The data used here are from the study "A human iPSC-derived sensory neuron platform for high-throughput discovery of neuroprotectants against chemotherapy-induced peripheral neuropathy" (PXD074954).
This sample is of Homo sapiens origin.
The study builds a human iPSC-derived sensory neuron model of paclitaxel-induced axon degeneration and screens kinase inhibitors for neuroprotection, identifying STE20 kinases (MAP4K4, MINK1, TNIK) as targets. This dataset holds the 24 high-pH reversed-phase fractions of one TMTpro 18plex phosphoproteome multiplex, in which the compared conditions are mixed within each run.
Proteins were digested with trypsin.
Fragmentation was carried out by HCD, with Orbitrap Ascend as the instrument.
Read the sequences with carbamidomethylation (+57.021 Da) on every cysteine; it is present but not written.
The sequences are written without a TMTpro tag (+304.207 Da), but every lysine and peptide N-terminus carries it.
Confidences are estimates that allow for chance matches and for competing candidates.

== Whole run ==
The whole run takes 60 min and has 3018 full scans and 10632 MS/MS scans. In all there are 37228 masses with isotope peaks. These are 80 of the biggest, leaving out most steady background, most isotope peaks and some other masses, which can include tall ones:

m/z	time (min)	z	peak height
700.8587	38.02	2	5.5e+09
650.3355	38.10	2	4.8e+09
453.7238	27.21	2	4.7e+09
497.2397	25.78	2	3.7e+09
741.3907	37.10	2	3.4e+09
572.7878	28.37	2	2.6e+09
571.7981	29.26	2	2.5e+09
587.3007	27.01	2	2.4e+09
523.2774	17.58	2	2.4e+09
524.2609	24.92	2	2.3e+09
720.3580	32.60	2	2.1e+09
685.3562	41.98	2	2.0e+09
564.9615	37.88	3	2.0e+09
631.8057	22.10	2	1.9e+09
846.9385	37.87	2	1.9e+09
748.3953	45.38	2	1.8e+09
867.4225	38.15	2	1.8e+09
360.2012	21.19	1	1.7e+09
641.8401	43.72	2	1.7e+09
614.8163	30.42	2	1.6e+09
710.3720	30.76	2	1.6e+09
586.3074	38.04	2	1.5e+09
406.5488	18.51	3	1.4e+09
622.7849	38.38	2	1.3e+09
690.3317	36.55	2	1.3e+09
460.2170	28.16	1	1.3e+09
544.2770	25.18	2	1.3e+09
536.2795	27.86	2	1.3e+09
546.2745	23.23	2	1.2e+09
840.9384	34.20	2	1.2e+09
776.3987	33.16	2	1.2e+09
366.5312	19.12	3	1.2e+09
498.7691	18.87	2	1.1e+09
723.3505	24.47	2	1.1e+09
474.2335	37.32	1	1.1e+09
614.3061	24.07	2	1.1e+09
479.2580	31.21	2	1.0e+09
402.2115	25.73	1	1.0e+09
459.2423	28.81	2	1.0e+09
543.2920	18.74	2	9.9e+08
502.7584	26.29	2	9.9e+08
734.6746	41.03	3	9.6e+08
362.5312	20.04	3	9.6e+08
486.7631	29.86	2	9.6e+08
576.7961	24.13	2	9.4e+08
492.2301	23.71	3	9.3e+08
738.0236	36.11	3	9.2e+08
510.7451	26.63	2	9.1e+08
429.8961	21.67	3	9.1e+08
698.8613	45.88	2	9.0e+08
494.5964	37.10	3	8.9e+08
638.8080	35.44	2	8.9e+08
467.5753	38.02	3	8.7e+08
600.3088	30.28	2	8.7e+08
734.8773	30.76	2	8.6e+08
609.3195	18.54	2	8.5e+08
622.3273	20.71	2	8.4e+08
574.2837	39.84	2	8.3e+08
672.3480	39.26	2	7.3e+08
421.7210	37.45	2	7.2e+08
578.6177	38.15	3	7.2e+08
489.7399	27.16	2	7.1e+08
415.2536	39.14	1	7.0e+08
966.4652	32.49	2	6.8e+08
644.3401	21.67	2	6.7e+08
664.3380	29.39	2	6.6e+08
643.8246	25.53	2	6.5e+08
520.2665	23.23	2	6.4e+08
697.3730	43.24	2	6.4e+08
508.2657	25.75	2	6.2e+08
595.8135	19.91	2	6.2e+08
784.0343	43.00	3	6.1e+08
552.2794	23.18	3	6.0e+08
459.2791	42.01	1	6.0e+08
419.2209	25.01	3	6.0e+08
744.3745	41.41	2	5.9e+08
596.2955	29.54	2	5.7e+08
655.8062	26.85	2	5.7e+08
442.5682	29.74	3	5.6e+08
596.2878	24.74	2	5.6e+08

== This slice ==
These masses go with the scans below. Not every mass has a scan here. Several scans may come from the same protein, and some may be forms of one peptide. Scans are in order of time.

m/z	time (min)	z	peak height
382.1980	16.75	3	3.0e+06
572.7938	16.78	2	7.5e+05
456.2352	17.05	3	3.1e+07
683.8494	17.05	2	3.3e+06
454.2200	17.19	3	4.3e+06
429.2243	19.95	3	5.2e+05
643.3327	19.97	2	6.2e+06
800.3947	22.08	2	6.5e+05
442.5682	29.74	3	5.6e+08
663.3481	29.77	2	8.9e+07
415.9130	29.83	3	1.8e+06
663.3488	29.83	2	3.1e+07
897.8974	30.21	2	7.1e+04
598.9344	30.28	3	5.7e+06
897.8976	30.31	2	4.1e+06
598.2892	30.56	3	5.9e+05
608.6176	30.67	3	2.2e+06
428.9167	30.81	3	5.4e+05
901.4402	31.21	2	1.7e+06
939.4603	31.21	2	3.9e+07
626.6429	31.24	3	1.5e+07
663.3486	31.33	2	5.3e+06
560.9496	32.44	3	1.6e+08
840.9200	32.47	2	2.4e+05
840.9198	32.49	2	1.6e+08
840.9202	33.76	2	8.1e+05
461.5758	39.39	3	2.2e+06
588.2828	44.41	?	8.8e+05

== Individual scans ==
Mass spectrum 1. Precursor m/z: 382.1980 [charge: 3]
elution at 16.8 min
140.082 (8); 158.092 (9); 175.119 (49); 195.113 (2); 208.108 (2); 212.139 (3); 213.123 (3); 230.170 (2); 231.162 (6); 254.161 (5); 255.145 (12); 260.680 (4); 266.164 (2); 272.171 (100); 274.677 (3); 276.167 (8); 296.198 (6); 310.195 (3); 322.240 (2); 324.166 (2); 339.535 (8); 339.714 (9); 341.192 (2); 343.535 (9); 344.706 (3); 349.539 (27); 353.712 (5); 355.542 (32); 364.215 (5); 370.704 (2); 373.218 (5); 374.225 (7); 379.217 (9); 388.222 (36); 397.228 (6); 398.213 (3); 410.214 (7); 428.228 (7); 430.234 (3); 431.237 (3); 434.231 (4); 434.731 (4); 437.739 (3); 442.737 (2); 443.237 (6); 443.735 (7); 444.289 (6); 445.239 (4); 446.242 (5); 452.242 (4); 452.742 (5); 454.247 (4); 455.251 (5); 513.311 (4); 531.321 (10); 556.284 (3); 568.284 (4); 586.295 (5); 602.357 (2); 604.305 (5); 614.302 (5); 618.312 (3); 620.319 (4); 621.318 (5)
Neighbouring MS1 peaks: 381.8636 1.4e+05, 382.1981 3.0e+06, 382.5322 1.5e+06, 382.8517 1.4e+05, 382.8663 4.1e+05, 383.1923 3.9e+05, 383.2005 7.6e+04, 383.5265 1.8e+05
Hits:
- RSASS(+79.97)PR (98%)
From: Serine/arginine repetitive matrix protein 2 (SRRM2, Q9UQ35) (or a close relative)
Fragment annotation: 158.092: y1-NH3, 175.119: y1, 231.162: b1(2+), 254.161: y2-H2O, 255.145: y2-NH3, 266.164: b2-NH3(2+), 272.171: y2, 274.677: b2(2+), 310.195: b3(2+), 341.192: y3-H3PO4, 344.706: b4-H2O(2+), 349.539: prec-H3PO4(3+), 353.712: b4(2+), 388.222: b5-H3PO4(2+), 428.228: y4-H3PO4, 531.321: b2-NH3, 586.295: y6-H3PO4, 602.357: b3-NH3

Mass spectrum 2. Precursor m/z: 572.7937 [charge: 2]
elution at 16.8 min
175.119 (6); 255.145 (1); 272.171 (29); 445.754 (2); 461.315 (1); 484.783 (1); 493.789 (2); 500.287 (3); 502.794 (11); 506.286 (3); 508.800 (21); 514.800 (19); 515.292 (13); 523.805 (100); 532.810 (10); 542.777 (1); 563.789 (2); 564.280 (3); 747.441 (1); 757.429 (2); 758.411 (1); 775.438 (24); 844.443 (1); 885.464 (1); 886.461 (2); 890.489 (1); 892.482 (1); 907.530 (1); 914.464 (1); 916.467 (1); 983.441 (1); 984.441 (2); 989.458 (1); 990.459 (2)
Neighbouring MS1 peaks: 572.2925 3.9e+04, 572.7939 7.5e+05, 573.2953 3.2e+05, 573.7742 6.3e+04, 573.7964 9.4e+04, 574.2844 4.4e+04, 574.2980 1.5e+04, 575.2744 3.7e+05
Hits:
- RSASS(+79.97)PR (75%)
- RS(+79.97)ASSPR (10%)
- RSAS(+79.97)SPR (5%)
From: Serine/arginine repetitive matrix protein 2 (SRRM2, Q9UQ35) (or a close relative)
Fragment annotation for the leading candidate: 175.119: y1, 255.145: y2-NH3, 272.171: y2, 461.315: b1, 523.805: prec-H3PO4(2+), 563.789: prec-H2O(2+), 564.280: prec-NH3(2+), 775.438: b5-H3PO4

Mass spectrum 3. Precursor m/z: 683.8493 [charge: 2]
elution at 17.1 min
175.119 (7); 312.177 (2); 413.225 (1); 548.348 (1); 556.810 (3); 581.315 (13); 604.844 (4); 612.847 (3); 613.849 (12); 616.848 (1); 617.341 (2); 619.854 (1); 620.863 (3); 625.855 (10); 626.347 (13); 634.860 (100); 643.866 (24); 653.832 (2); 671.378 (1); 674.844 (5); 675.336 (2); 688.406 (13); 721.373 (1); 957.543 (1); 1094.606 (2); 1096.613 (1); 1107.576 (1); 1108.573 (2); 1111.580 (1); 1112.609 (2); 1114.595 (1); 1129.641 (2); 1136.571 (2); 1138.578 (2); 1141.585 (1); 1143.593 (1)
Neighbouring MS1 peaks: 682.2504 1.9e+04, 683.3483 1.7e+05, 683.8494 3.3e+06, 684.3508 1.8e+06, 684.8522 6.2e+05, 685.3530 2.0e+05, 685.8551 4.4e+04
Hits:
- SRAS(+79.97)PATHR (99%)
From: Serine/arginine repetitive matrix protein 2 (SRRM2, Q9UQ35)
Fragment annotation: 175.119: y1, 312.177: y2, 413.225: y3, 548.348: b2, 581.315: y5, 634.860: prec-H3PO4(2+), 674.844: prec-H2O(2+), 675.336: prec-NH3(2+), 688.406: b4-H3PO4, 721.373: y7-H3PO4, 957.543: b7-H3PO4, 1094.606: b8-H3PO4

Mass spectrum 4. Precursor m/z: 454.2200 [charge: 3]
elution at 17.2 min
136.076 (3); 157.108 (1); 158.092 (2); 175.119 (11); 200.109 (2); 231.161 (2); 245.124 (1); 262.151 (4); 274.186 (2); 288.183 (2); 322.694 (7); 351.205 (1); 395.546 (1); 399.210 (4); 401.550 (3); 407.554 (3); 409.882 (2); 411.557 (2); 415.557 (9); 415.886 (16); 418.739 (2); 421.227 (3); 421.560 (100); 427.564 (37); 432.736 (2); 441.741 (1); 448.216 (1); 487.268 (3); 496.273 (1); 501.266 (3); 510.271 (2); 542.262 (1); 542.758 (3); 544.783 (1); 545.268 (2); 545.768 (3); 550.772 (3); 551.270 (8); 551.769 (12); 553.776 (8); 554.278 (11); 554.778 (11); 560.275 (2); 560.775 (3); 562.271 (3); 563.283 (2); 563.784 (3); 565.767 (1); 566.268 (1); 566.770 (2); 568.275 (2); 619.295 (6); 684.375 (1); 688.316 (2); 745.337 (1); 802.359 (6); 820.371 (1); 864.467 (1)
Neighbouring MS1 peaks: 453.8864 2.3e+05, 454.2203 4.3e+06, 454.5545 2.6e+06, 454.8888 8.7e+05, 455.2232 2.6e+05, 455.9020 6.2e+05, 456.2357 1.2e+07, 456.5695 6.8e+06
Hits:
- RGGS(+79.97)GYHSR (99%)
From: Serine/arginine repetitive matrix protein 2 (SRRM2, Q9UQ35)
Fragment annotation: 136.076: imm. Y, 157.108: y1-H2O, 158.092: y1-NH3, 175.119: y1, 200.109: y3(2+), 231.161: b1(2+), 245.124: y2-NH3, 262.151: y2, 288.183: b3(2+), 322.694: b4-H3PO4(2+), 351.205: b5-H3PO4(2+), 399.210: y3, 421.560: prec-H3PO4(3+), 432.736: b6-H3PO4(2+), 448.216: prec-H2O(3+), 501.266: b7-H3PO4(2+), 544.783: b8-H3PO4(2+), 562.271: y4, 619.295: y5, 688.316: y6-H3PO4, 745.337: y7-H3PO4, 802.359: y8-H3PO4, 864.467: b6-H3PO4

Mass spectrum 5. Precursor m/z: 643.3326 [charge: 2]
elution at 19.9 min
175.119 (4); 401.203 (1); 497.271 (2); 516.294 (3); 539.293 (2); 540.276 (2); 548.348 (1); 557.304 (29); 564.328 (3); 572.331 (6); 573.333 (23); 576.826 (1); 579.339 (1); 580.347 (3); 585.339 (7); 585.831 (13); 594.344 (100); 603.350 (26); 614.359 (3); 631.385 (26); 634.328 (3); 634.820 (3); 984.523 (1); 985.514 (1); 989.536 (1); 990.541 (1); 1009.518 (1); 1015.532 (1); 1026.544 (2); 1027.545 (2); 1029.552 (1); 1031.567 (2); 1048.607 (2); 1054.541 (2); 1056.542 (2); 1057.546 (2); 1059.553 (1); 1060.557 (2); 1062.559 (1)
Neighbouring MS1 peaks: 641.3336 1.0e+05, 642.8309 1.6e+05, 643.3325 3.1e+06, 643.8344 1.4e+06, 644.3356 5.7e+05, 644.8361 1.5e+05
Hits:
- SRT(+79.97)PPTSR (90%)
From: Serine/arginine repetitive matrix protein 2 (SRRM2, Q9UQ35)
Fragment annotation: 175.119: y1, 539.293: y5-H2O, 540.276: y5-NH3, 548.348: b2, 557.304: y5, 594.344: prec-H3PO4(2+), 631.385: b3-H3PO4, 634.328: prec-H2O(2+), 634.820: prec-NH3(2+)

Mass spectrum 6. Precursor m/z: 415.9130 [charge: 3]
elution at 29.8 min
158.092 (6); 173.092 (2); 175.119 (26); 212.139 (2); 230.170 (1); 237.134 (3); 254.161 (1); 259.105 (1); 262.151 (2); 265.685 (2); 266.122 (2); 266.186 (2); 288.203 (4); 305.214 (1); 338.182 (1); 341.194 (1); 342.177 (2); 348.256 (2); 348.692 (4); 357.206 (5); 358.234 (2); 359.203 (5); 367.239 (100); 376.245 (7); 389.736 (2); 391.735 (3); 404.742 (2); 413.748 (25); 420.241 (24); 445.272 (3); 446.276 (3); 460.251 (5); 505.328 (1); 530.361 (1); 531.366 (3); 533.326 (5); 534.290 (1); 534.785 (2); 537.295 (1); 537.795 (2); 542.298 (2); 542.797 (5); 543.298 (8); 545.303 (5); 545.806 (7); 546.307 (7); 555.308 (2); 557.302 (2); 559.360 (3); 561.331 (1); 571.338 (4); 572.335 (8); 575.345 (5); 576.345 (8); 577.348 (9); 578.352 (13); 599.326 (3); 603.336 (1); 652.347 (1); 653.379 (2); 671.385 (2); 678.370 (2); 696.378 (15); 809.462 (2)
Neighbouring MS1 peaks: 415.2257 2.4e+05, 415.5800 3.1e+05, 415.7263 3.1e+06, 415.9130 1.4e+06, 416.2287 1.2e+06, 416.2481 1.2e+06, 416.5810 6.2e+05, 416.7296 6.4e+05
Hits:
- DIPRTPSR (99%)
From: Serine/arginine repetitive matrix protein 2 (SRRM2, Q9UQ35)
Fragment annotation: 158.092: y1-NH3, 175.119: y1, 262.151: y2, 305.214: cleaved tag, 341.194: y3-H2O, 342.177: y3-NH3, 348.692: y6-NH3(2+), 357.206: y6(2+), 359.203: y3, 404.742: y7-H2O(2+), 413.748: y7(2+), 420.241: b1, 460.251: y4, 505.328: a2, 533.326: b2, 599.326: y5-NH3, 696.378: y6-NH3, 809.462: y7-NH3

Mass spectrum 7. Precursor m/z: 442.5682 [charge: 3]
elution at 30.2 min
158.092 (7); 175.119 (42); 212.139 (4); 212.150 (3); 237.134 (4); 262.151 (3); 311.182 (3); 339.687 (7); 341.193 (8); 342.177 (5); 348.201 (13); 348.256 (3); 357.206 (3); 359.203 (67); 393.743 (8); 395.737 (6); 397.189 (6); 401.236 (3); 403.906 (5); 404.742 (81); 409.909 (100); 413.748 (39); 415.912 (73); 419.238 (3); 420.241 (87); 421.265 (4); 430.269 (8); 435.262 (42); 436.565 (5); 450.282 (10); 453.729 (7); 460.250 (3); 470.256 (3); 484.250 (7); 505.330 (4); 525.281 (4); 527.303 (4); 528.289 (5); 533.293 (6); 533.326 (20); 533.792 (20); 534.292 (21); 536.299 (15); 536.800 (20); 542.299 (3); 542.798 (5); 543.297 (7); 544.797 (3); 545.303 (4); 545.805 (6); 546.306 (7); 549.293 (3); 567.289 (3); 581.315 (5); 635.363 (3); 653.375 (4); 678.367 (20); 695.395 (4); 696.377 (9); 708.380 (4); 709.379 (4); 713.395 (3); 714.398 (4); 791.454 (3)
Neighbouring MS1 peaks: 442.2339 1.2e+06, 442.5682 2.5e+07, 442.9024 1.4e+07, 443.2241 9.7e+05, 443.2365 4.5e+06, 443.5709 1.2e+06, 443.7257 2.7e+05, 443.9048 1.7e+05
Against scan 6, the neutral mass is about 79.97 Da heavier. The peaks in common include that scan's b1, b2, y1, y2 and y3. Moved by the same mass, divided by the ion's charge: that scan's y6(2+) to 397.189, y7(2+) to 453.729.
Hits:
- DIPRT(+79.97)PSR (99%)
From: Serine/arginine repetitive matrix protein 2 (SRRM2, Q9UQ35)
Fragment annotation: 158.092: y1-NH3, 175.119: y1, 262.151: y2, 341.193: y3-H2O, 342.177: y3-NH3, 348.201: y6-H3PO4(2+), 359.203: y3, 393.743: b4(2+), 397.189: y6(2+), 404.742: y7-H3PO4(2+), 409.909: prec-H3PO4(3+), 420.241: b1, 435.262: b5-H3PO4(2+), 436.565: prec-H2O(3+), 453.729: y7(2+), 484.250: b5(2+), 505.330: a2, 527.303: b7-H3PO4(2+), 533.326: b2, 567.289: b7-H2O(2+), 695.395: y6-H3PO4

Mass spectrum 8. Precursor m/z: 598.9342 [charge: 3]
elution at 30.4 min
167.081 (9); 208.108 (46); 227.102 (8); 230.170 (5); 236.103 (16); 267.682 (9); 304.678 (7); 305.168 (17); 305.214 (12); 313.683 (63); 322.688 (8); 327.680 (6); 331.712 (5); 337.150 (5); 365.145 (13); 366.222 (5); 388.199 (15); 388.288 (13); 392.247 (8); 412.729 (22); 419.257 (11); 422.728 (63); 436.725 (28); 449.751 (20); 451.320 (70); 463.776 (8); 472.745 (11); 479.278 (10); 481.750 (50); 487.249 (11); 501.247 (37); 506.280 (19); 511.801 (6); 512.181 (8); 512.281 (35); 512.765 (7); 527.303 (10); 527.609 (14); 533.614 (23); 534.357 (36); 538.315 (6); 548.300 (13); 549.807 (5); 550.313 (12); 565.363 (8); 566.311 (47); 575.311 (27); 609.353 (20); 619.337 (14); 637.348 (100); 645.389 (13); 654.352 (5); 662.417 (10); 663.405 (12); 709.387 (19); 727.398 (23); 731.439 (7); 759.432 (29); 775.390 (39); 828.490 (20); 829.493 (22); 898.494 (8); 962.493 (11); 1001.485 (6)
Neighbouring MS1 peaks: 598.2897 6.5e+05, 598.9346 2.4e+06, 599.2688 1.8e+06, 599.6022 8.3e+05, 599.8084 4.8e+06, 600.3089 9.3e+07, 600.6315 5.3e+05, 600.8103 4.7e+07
Hits:
- SSSAS(+79.97)S(+79.97)PEM(+15.99)K (99%)
From: Serine/arginine repetitive matrix protein 2 (SRRM2, Q9UQ35)
Fragment annotation: 305.214: cleaved tag, 392.247: b1, 412.729: y4(2+), 451.320: y1, 479.278: b2, 534.357: y2-CH4SO, 538.315: a3, 548.300: b3-H2O, 566.311: b3, 609.353: a4, 619.337: b4-H2O, 637.348: b4, 709.387: y3-H2O, 727.398: y3

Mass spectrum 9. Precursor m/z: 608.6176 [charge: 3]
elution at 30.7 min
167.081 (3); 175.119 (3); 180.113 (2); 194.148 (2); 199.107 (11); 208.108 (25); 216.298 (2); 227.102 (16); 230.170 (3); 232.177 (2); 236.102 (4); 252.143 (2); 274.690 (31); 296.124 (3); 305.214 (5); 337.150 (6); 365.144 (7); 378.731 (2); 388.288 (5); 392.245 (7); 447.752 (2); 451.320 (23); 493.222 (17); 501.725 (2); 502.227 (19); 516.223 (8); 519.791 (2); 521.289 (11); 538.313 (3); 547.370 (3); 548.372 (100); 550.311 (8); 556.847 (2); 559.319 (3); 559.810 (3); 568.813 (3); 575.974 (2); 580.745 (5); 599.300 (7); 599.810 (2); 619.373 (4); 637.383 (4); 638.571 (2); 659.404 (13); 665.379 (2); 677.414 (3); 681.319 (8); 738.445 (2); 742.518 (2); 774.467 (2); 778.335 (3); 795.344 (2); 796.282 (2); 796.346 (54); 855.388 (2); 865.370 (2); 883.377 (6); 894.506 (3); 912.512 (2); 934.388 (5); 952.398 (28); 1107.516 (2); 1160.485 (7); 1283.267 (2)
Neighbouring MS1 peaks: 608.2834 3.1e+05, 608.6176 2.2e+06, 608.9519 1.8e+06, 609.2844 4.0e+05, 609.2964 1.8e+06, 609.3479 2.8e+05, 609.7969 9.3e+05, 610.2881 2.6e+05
Hits:
- SECDSS(+79.97)PEPK (99%)
From: Serine/arginine repetitive matrix protein 2 (SRRM2, Q9UQ35)
Fragment annotation: 199.107: int(PE-CO), 227.102: int(PE), 274.690: y2(2+), 305.214: cleaved tag, 378.731: y4-H2O(2+), 392.245: b1, 451.320: y1, 521.289: b2, 548.372: y2, 659.404: y3-H2O, 677.414: y3, 681.319: b3, 774.467: y4, 778.335: b4-H2O, 796.346: b4, 855.388: a5, 865.370: b5-H2O, 883.377: b5, 952.398: b6-H3PO4

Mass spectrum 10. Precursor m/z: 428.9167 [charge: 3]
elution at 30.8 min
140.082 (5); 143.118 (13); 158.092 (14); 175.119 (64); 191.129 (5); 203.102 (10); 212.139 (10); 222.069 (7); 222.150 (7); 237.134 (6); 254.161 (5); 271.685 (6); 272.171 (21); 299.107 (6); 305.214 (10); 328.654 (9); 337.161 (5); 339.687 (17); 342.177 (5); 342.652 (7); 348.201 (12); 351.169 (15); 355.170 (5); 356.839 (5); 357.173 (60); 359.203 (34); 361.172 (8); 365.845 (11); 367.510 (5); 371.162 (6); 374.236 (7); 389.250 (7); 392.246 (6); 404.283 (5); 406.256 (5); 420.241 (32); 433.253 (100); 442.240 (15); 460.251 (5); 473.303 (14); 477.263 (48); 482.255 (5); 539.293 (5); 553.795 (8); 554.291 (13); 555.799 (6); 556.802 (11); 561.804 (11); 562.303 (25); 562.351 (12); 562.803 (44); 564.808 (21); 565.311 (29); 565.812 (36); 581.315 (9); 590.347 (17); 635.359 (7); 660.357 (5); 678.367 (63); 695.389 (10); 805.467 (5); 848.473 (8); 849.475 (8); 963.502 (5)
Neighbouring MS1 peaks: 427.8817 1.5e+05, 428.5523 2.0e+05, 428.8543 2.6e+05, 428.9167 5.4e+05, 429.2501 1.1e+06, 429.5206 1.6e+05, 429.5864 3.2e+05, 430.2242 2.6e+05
Hits:
- DGLPRT(-18.01)PSR (85%)
From: Serine/arginine repetitive matrix protein 2 (SRRM2, Q9UQ35)
Fragment annotation: 158.092: y1-NH3, 175.119: y1, 254.161: int(PR), 305.214: cleaved tag, 339.687: y6-NH3(2+), 342.177: y3-NH3, 348.201: y6(2+), 359.203: y3, 392.246: a1, 420.241: b1, 433.253: y8(2+), 442.240: y4, 477.263: b2, 562.351: a3, 581.315: y5-NH3, 590.347: b3, 678.367: y6-NH3, 695.389: y6, 848.473: y8-NH3, 849.475: y8-NH3+i

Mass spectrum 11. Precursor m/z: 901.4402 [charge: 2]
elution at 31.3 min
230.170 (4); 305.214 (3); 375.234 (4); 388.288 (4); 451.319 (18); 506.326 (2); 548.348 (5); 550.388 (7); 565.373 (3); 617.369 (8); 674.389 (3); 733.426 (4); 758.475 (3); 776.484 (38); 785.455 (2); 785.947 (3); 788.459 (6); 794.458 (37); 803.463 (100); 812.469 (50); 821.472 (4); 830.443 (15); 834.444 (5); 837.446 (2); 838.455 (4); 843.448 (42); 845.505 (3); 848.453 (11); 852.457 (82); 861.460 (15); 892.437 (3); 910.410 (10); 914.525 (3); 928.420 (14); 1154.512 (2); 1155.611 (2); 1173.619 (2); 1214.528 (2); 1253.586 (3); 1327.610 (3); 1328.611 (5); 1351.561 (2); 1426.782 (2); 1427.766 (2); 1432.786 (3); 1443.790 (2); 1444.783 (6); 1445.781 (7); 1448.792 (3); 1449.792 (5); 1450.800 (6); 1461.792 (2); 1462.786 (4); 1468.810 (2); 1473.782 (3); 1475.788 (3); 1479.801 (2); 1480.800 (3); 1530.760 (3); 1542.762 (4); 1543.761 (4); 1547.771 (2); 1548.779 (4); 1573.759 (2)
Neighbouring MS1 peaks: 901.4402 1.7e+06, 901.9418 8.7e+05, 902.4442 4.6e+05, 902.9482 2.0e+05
Hits:
- SRS(+79.97)GSS(+79.97)PEVK (70%)
- SRSGS(+79.97)S(+79.97)PEVK (20%)
- S(+79.97)RSGSS(+79.97)PEVK (5%)
From: Serine/arginine repetitive matrix protein 2 (SRRM2, Q9UQ35)
Fragment annotation for the leading candidate: 305.214: cleaved tag, 451.319: y1, 548.348: b2, 550.388: y2, 617.369: b3-H3PO4, 674.389: b4-H3PO4, 758.475: y4-H2O, 776.484: y4, 845.505: y5-H3PO4, 852.457: prec-H3PO4(2+), 892.437: prec-H2O(2+), 928.420: b6-H3PO4, 1154.512: b8-H3PO4, 1253.586: b9-H3PO4, 1351.561: b9

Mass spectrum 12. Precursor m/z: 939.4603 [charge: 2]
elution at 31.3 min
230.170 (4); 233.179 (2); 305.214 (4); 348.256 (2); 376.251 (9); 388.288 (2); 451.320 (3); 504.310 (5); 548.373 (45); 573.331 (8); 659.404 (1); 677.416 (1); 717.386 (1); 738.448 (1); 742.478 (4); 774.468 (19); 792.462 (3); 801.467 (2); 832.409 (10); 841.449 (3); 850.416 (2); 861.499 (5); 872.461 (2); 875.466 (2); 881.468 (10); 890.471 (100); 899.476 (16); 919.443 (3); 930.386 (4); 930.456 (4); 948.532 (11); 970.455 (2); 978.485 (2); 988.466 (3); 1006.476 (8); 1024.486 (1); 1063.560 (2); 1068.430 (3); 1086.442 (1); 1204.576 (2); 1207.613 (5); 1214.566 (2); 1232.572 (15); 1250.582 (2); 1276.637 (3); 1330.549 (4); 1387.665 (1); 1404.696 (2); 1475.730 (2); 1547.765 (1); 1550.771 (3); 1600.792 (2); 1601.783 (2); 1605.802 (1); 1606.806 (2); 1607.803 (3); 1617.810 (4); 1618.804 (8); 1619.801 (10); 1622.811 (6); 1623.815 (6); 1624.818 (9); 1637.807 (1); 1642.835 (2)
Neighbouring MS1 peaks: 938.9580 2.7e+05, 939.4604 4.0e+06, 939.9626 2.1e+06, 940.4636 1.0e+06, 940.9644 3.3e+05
Hits:
- AQS(+79.97)GSDSSPEPK (98%)
From: Serine/arginine repetitive matrix protein 2 (SRRM2, Q9UQ35)
Fragment annotation: 305.214: cleaved tag, 348.256: a1, 376.251: b1, 451.320: y1, 504.310: b2, 548.373: y2, 573.331: b3-H3PO4, 659.404: y3-H2O, 677.416: y3, 717.386: b5-H3PO4, 774.468: y4, 832.409: b6-H3PO4, 861.499: y5, 890.471: prec-H3PO4(2+), 919.443: b7-H3PO4, 930.386: b6, 930.456: prec-H2O(2+), 948.532: y6, 1006.476: b8-H3PO4, 1063.560: y7, 1086.442: b8-H2O, 1207.613: y9, 1232.572: b10-H3PO4, 1276.637: y10-H3PO4, 1330.549: b10, 1404.696: y11-H3PO4

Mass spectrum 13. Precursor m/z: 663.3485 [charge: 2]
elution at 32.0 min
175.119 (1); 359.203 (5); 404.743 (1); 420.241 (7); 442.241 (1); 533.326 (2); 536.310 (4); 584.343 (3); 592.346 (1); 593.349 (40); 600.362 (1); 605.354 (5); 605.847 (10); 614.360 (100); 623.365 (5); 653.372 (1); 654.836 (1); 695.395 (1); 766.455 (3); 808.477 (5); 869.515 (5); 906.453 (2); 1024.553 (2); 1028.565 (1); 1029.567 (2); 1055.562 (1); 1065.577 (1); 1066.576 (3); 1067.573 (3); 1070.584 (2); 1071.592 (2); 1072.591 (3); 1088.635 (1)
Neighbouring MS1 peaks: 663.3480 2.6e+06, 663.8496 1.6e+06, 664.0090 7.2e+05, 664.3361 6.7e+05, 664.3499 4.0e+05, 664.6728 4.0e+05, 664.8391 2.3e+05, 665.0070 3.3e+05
The same neutral mass as scan 7, at another charge, but 2 min later. The peaks in common include scan 7's b1, b2, y1 and y3.
Hits:
- DIPRT(+79.97)PSR (99%)
From: Serine/arginine repetitive matrix protein 2 (SRRM2, Q9UQ35)
Fragment annotation: 175.119: y1, 359.203: y3, 404.743: y7-H3PO4(2+), 420.241: b1, 442.241: y4-H3PO4, 533.326: b2, 614.360: prec-H3PO4(2+), 654.836: prec-NH3(2+), 695.395: y6-H3PO4, 808.477: y7-H3PO4, 869.515: b5-H3PO4, 906.453: y7

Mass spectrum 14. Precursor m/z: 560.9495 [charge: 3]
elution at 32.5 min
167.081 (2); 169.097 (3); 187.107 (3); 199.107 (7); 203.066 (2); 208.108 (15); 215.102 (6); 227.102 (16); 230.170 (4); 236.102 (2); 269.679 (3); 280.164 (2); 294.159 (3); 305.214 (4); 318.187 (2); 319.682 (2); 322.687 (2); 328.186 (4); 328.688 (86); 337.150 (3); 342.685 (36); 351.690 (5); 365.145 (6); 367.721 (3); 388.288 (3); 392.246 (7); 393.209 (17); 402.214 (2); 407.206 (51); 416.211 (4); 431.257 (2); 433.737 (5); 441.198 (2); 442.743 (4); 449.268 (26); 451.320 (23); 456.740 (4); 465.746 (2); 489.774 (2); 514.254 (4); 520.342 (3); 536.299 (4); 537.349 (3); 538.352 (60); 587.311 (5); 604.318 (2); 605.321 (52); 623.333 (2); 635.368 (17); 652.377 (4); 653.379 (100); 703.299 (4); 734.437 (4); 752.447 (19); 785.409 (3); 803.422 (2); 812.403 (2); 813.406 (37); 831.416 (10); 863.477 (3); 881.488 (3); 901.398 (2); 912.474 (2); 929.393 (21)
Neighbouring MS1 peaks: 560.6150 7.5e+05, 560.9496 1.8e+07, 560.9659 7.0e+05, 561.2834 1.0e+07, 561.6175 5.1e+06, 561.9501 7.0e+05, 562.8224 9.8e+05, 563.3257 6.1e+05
Hits:
- SGSS(+79.97)PEVDSK (98%)
From: Serine/arginine repetitive matrix protein 2 (SRRM2, Q9UQ35)
Fragment annotation: 187.107: int(VD-CO), 199.107: int(PE-CO), 203.066: int(DS), 215.102: int(VD), 227.102: int(PE), 269.679: y2(2+), 305.214: cleaved tag, 318.187: y3-H2O(2+), 367.721: y4-H2O(2+), 392.246: b1, 431.257: b2-H2O, 441.198: int(PEVD), 449.268: b2, 451.320: y1, 489.774: y6(2+), 520.342: y2-H2O, 536.299: b3, 538.352: y2, 605.321: b4-H3PO4, 635.368: y3-H2O, 653.379: y3, 703.299: b4, 734.437: y4-H2O, 752.447: y4, 831.416: b6-H3PO4, 863.477: y5-H2O, 881.488: y5, 901.398: a6, 929.393: b6

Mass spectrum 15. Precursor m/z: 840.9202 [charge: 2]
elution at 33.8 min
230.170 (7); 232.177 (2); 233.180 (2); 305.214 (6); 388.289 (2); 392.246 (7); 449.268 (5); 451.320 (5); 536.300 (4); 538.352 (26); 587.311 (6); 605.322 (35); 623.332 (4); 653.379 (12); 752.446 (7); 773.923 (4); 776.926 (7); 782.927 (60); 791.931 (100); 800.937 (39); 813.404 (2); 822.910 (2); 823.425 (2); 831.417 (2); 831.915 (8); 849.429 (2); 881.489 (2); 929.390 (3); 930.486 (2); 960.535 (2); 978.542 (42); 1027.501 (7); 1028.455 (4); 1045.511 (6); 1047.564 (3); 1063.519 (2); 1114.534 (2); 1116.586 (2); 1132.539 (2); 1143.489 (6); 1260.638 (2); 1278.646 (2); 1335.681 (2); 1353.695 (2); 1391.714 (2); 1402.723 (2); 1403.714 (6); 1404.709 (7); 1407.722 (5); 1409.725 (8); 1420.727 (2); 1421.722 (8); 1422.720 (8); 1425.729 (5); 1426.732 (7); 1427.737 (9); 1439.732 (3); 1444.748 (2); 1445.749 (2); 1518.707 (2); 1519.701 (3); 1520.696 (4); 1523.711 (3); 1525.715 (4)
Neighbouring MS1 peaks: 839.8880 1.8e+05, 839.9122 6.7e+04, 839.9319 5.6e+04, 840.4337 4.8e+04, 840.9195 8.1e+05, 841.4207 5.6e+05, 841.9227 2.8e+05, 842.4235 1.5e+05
Same neutral mass as scan 14, at another charge. Recurring here: that scan's b2, b3, b6, y1, y2, y3, y4 and y5.
Hits:
- SGSS(+79.97)PEVDSK (99%)
From: Serine/arginine repetitive matrix protein 2 (SRRM2, Q9UQ35)
Fragment annotation: 305.214: cleaved tag, 392.246: b1, 449.268: b2, 451.320: y1, 536.300: b3, 538.352: y2, 605.322: b4-H3PO4, 653.379: y3, 752.446: y4, 791.931: prec-H3PO4(2+), 831.417: b6-H3PO4, 831.915: prec-H2O(2+), 881.489: y5, 929.390: b6, 930.486: b7-H3PO4, 960.535: y6-H2O, 978.542: y6, 1028.455: b7, 1045.511: b8-H3PO4, 1047.564: y7-H3PO4, 1132.539: b9-H3PO4, 1143.489: b8

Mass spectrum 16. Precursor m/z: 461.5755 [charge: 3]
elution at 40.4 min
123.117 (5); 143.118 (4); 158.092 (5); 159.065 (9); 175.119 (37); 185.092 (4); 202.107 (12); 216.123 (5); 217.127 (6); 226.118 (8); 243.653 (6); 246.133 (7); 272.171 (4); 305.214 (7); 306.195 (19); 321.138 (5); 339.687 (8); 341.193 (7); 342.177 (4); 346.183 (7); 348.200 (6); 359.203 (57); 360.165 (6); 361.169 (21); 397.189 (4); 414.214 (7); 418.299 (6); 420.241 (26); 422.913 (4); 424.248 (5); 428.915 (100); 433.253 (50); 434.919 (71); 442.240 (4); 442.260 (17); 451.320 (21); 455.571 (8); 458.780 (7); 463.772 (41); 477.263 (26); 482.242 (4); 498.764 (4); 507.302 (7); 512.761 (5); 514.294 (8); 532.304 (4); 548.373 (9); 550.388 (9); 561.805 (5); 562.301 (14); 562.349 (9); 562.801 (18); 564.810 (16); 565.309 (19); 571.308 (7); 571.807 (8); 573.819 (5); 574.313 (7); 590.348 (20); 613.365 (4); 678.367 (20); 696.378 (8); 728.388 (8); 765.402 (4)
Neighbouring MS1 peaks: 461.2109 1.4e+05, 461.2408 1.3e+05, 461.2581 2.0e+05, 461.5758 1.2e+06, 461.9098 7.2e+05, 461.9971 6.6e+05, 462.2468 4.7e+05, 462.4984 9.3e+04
Compared with scan 10, this peptide measures about 97.98 Da heavier. The peaks in common include that scan's b1, b2, b3, y1 and y3. Shifted by that mass, divided by the ion's charge: that scan's y6(2+) to 397.189, y8(2+) to 482.242.
Hits:
- DGLPRT(+79.97)PSR (99%)
From: Serine/arginine repetitive matrix protein 2 (SRRM2, Q9UQ35)
Fragment annotation: 158.092: y1-NH3, 175.119: y1, 185.092: int(PS), 305.214: cleaved tag, 341.193: y3-H2O, 342.177: y3-NH3, 348.200: y6-H3PO4(2+), 359.203: y3, 397.189: y6(2+), 420.241: b1, 428.915: prec-H3PO4(3+), 433.253: y8-H3PO4(2+), 442.240: y4-H3PO4, 455.571: prec-H2O(3+), 463.772: b6-H3PO4(2+), 477.263: b2, 482.242: y8(2+), 512.761: b6(2+), 562.349: a3, 590.348: b3

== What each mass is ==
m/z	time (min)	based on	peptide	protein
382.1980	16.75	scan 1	RSASS(+79.97)PR	SRRM2 (or a close relative)
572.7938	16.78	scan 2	RSASS(+79.97)PR (site uncertain)	SRRM2 (or a close relative)
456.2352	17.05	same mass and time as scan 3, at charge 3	SRAS(+79.97)PATHR	SRRM2
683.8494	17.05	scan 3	SRAS(+79.97)PATHR	SRRM2
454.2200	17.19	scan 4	RGGS(+79.97)GYHSR	SRRM2
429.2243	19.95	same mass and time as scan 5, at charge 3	SRT(+79.97)PPTSR	SRRM2
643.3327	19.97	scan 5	SRT(+79.97)PPTSR	SRRM2
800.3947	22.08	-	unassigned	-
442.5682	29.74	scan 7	DIPRT(+79.97)PSR	SRRM2
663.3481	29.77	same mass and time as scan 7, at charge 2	DIPRT(+79.97)PSR	SRRM2
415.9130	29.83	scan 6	DIPRTPSR	SRRM2
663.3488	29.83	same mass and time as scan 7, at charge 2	DIPRT(+79.97)PSR	SRRM2
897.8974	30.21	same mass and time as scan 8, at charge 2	SSSAS(+79.97)S(+79.97)PEM(+15.99)K	SRRM2
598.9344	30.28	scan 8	SSSAS(+79.97)S(+79.97)PEM(+15.99)K	SRRM2
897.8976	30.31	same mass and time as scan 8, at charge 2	SSSAS(+79.97)S(+79.97)PEM(+15.99)K	SRRM2
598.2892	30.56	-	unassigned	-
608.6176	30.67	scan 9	SECDSS(+79.97)PEPK	SRRM2
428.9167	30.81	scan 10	DGLPRT(-18.01)PSR	SRRM2
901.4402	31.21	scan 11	SRS(+79.97)GSS(+79.97)PEVK (site uncertain)	SRRM2
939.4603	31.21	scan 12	AQS(+79.97)GSDSSPEPK	SRRM2
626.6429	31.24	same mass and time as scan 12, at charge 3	AQS(+79.97)GSDSSPEPK	SRRM2
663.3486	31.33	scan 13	DIPRT(+79.97)PSR	SRRM2
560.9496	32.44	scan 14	SGSS(+79.97)PEVDSK	SRRM2
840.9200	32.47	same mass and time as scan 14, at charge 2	SGSS(+79.97)PEVDSK	SRRM2
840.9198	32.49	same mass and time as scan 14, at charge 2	SGSS(+79.97)PEVDSK	SRRM2
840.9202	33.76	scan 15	SGSS(+79.97)PEVDSK	SRRM2
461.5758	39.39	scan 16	DGLPRT(+79.97)PSR	SRRM2
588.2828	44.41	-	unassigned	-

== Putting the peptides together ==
- Scans 1, 2, 3, 4, 5, 6, 7, 8, 9, 10, 11, 12, 13, 14, 15 and 16: 11 peptides of Serine/arginine repetitive matrix protein 2 (SRRM2, Q9UQ35). These scans cover residues 1419-1437, 1468-1475, 1478-1487, 1579-1588, 1596-1605, 1614-1625, 1746-1752, 1815-1823, 1842-1849 and 1866-1874 of its 2752 residues. 1 of the peptides could also come from a close relative.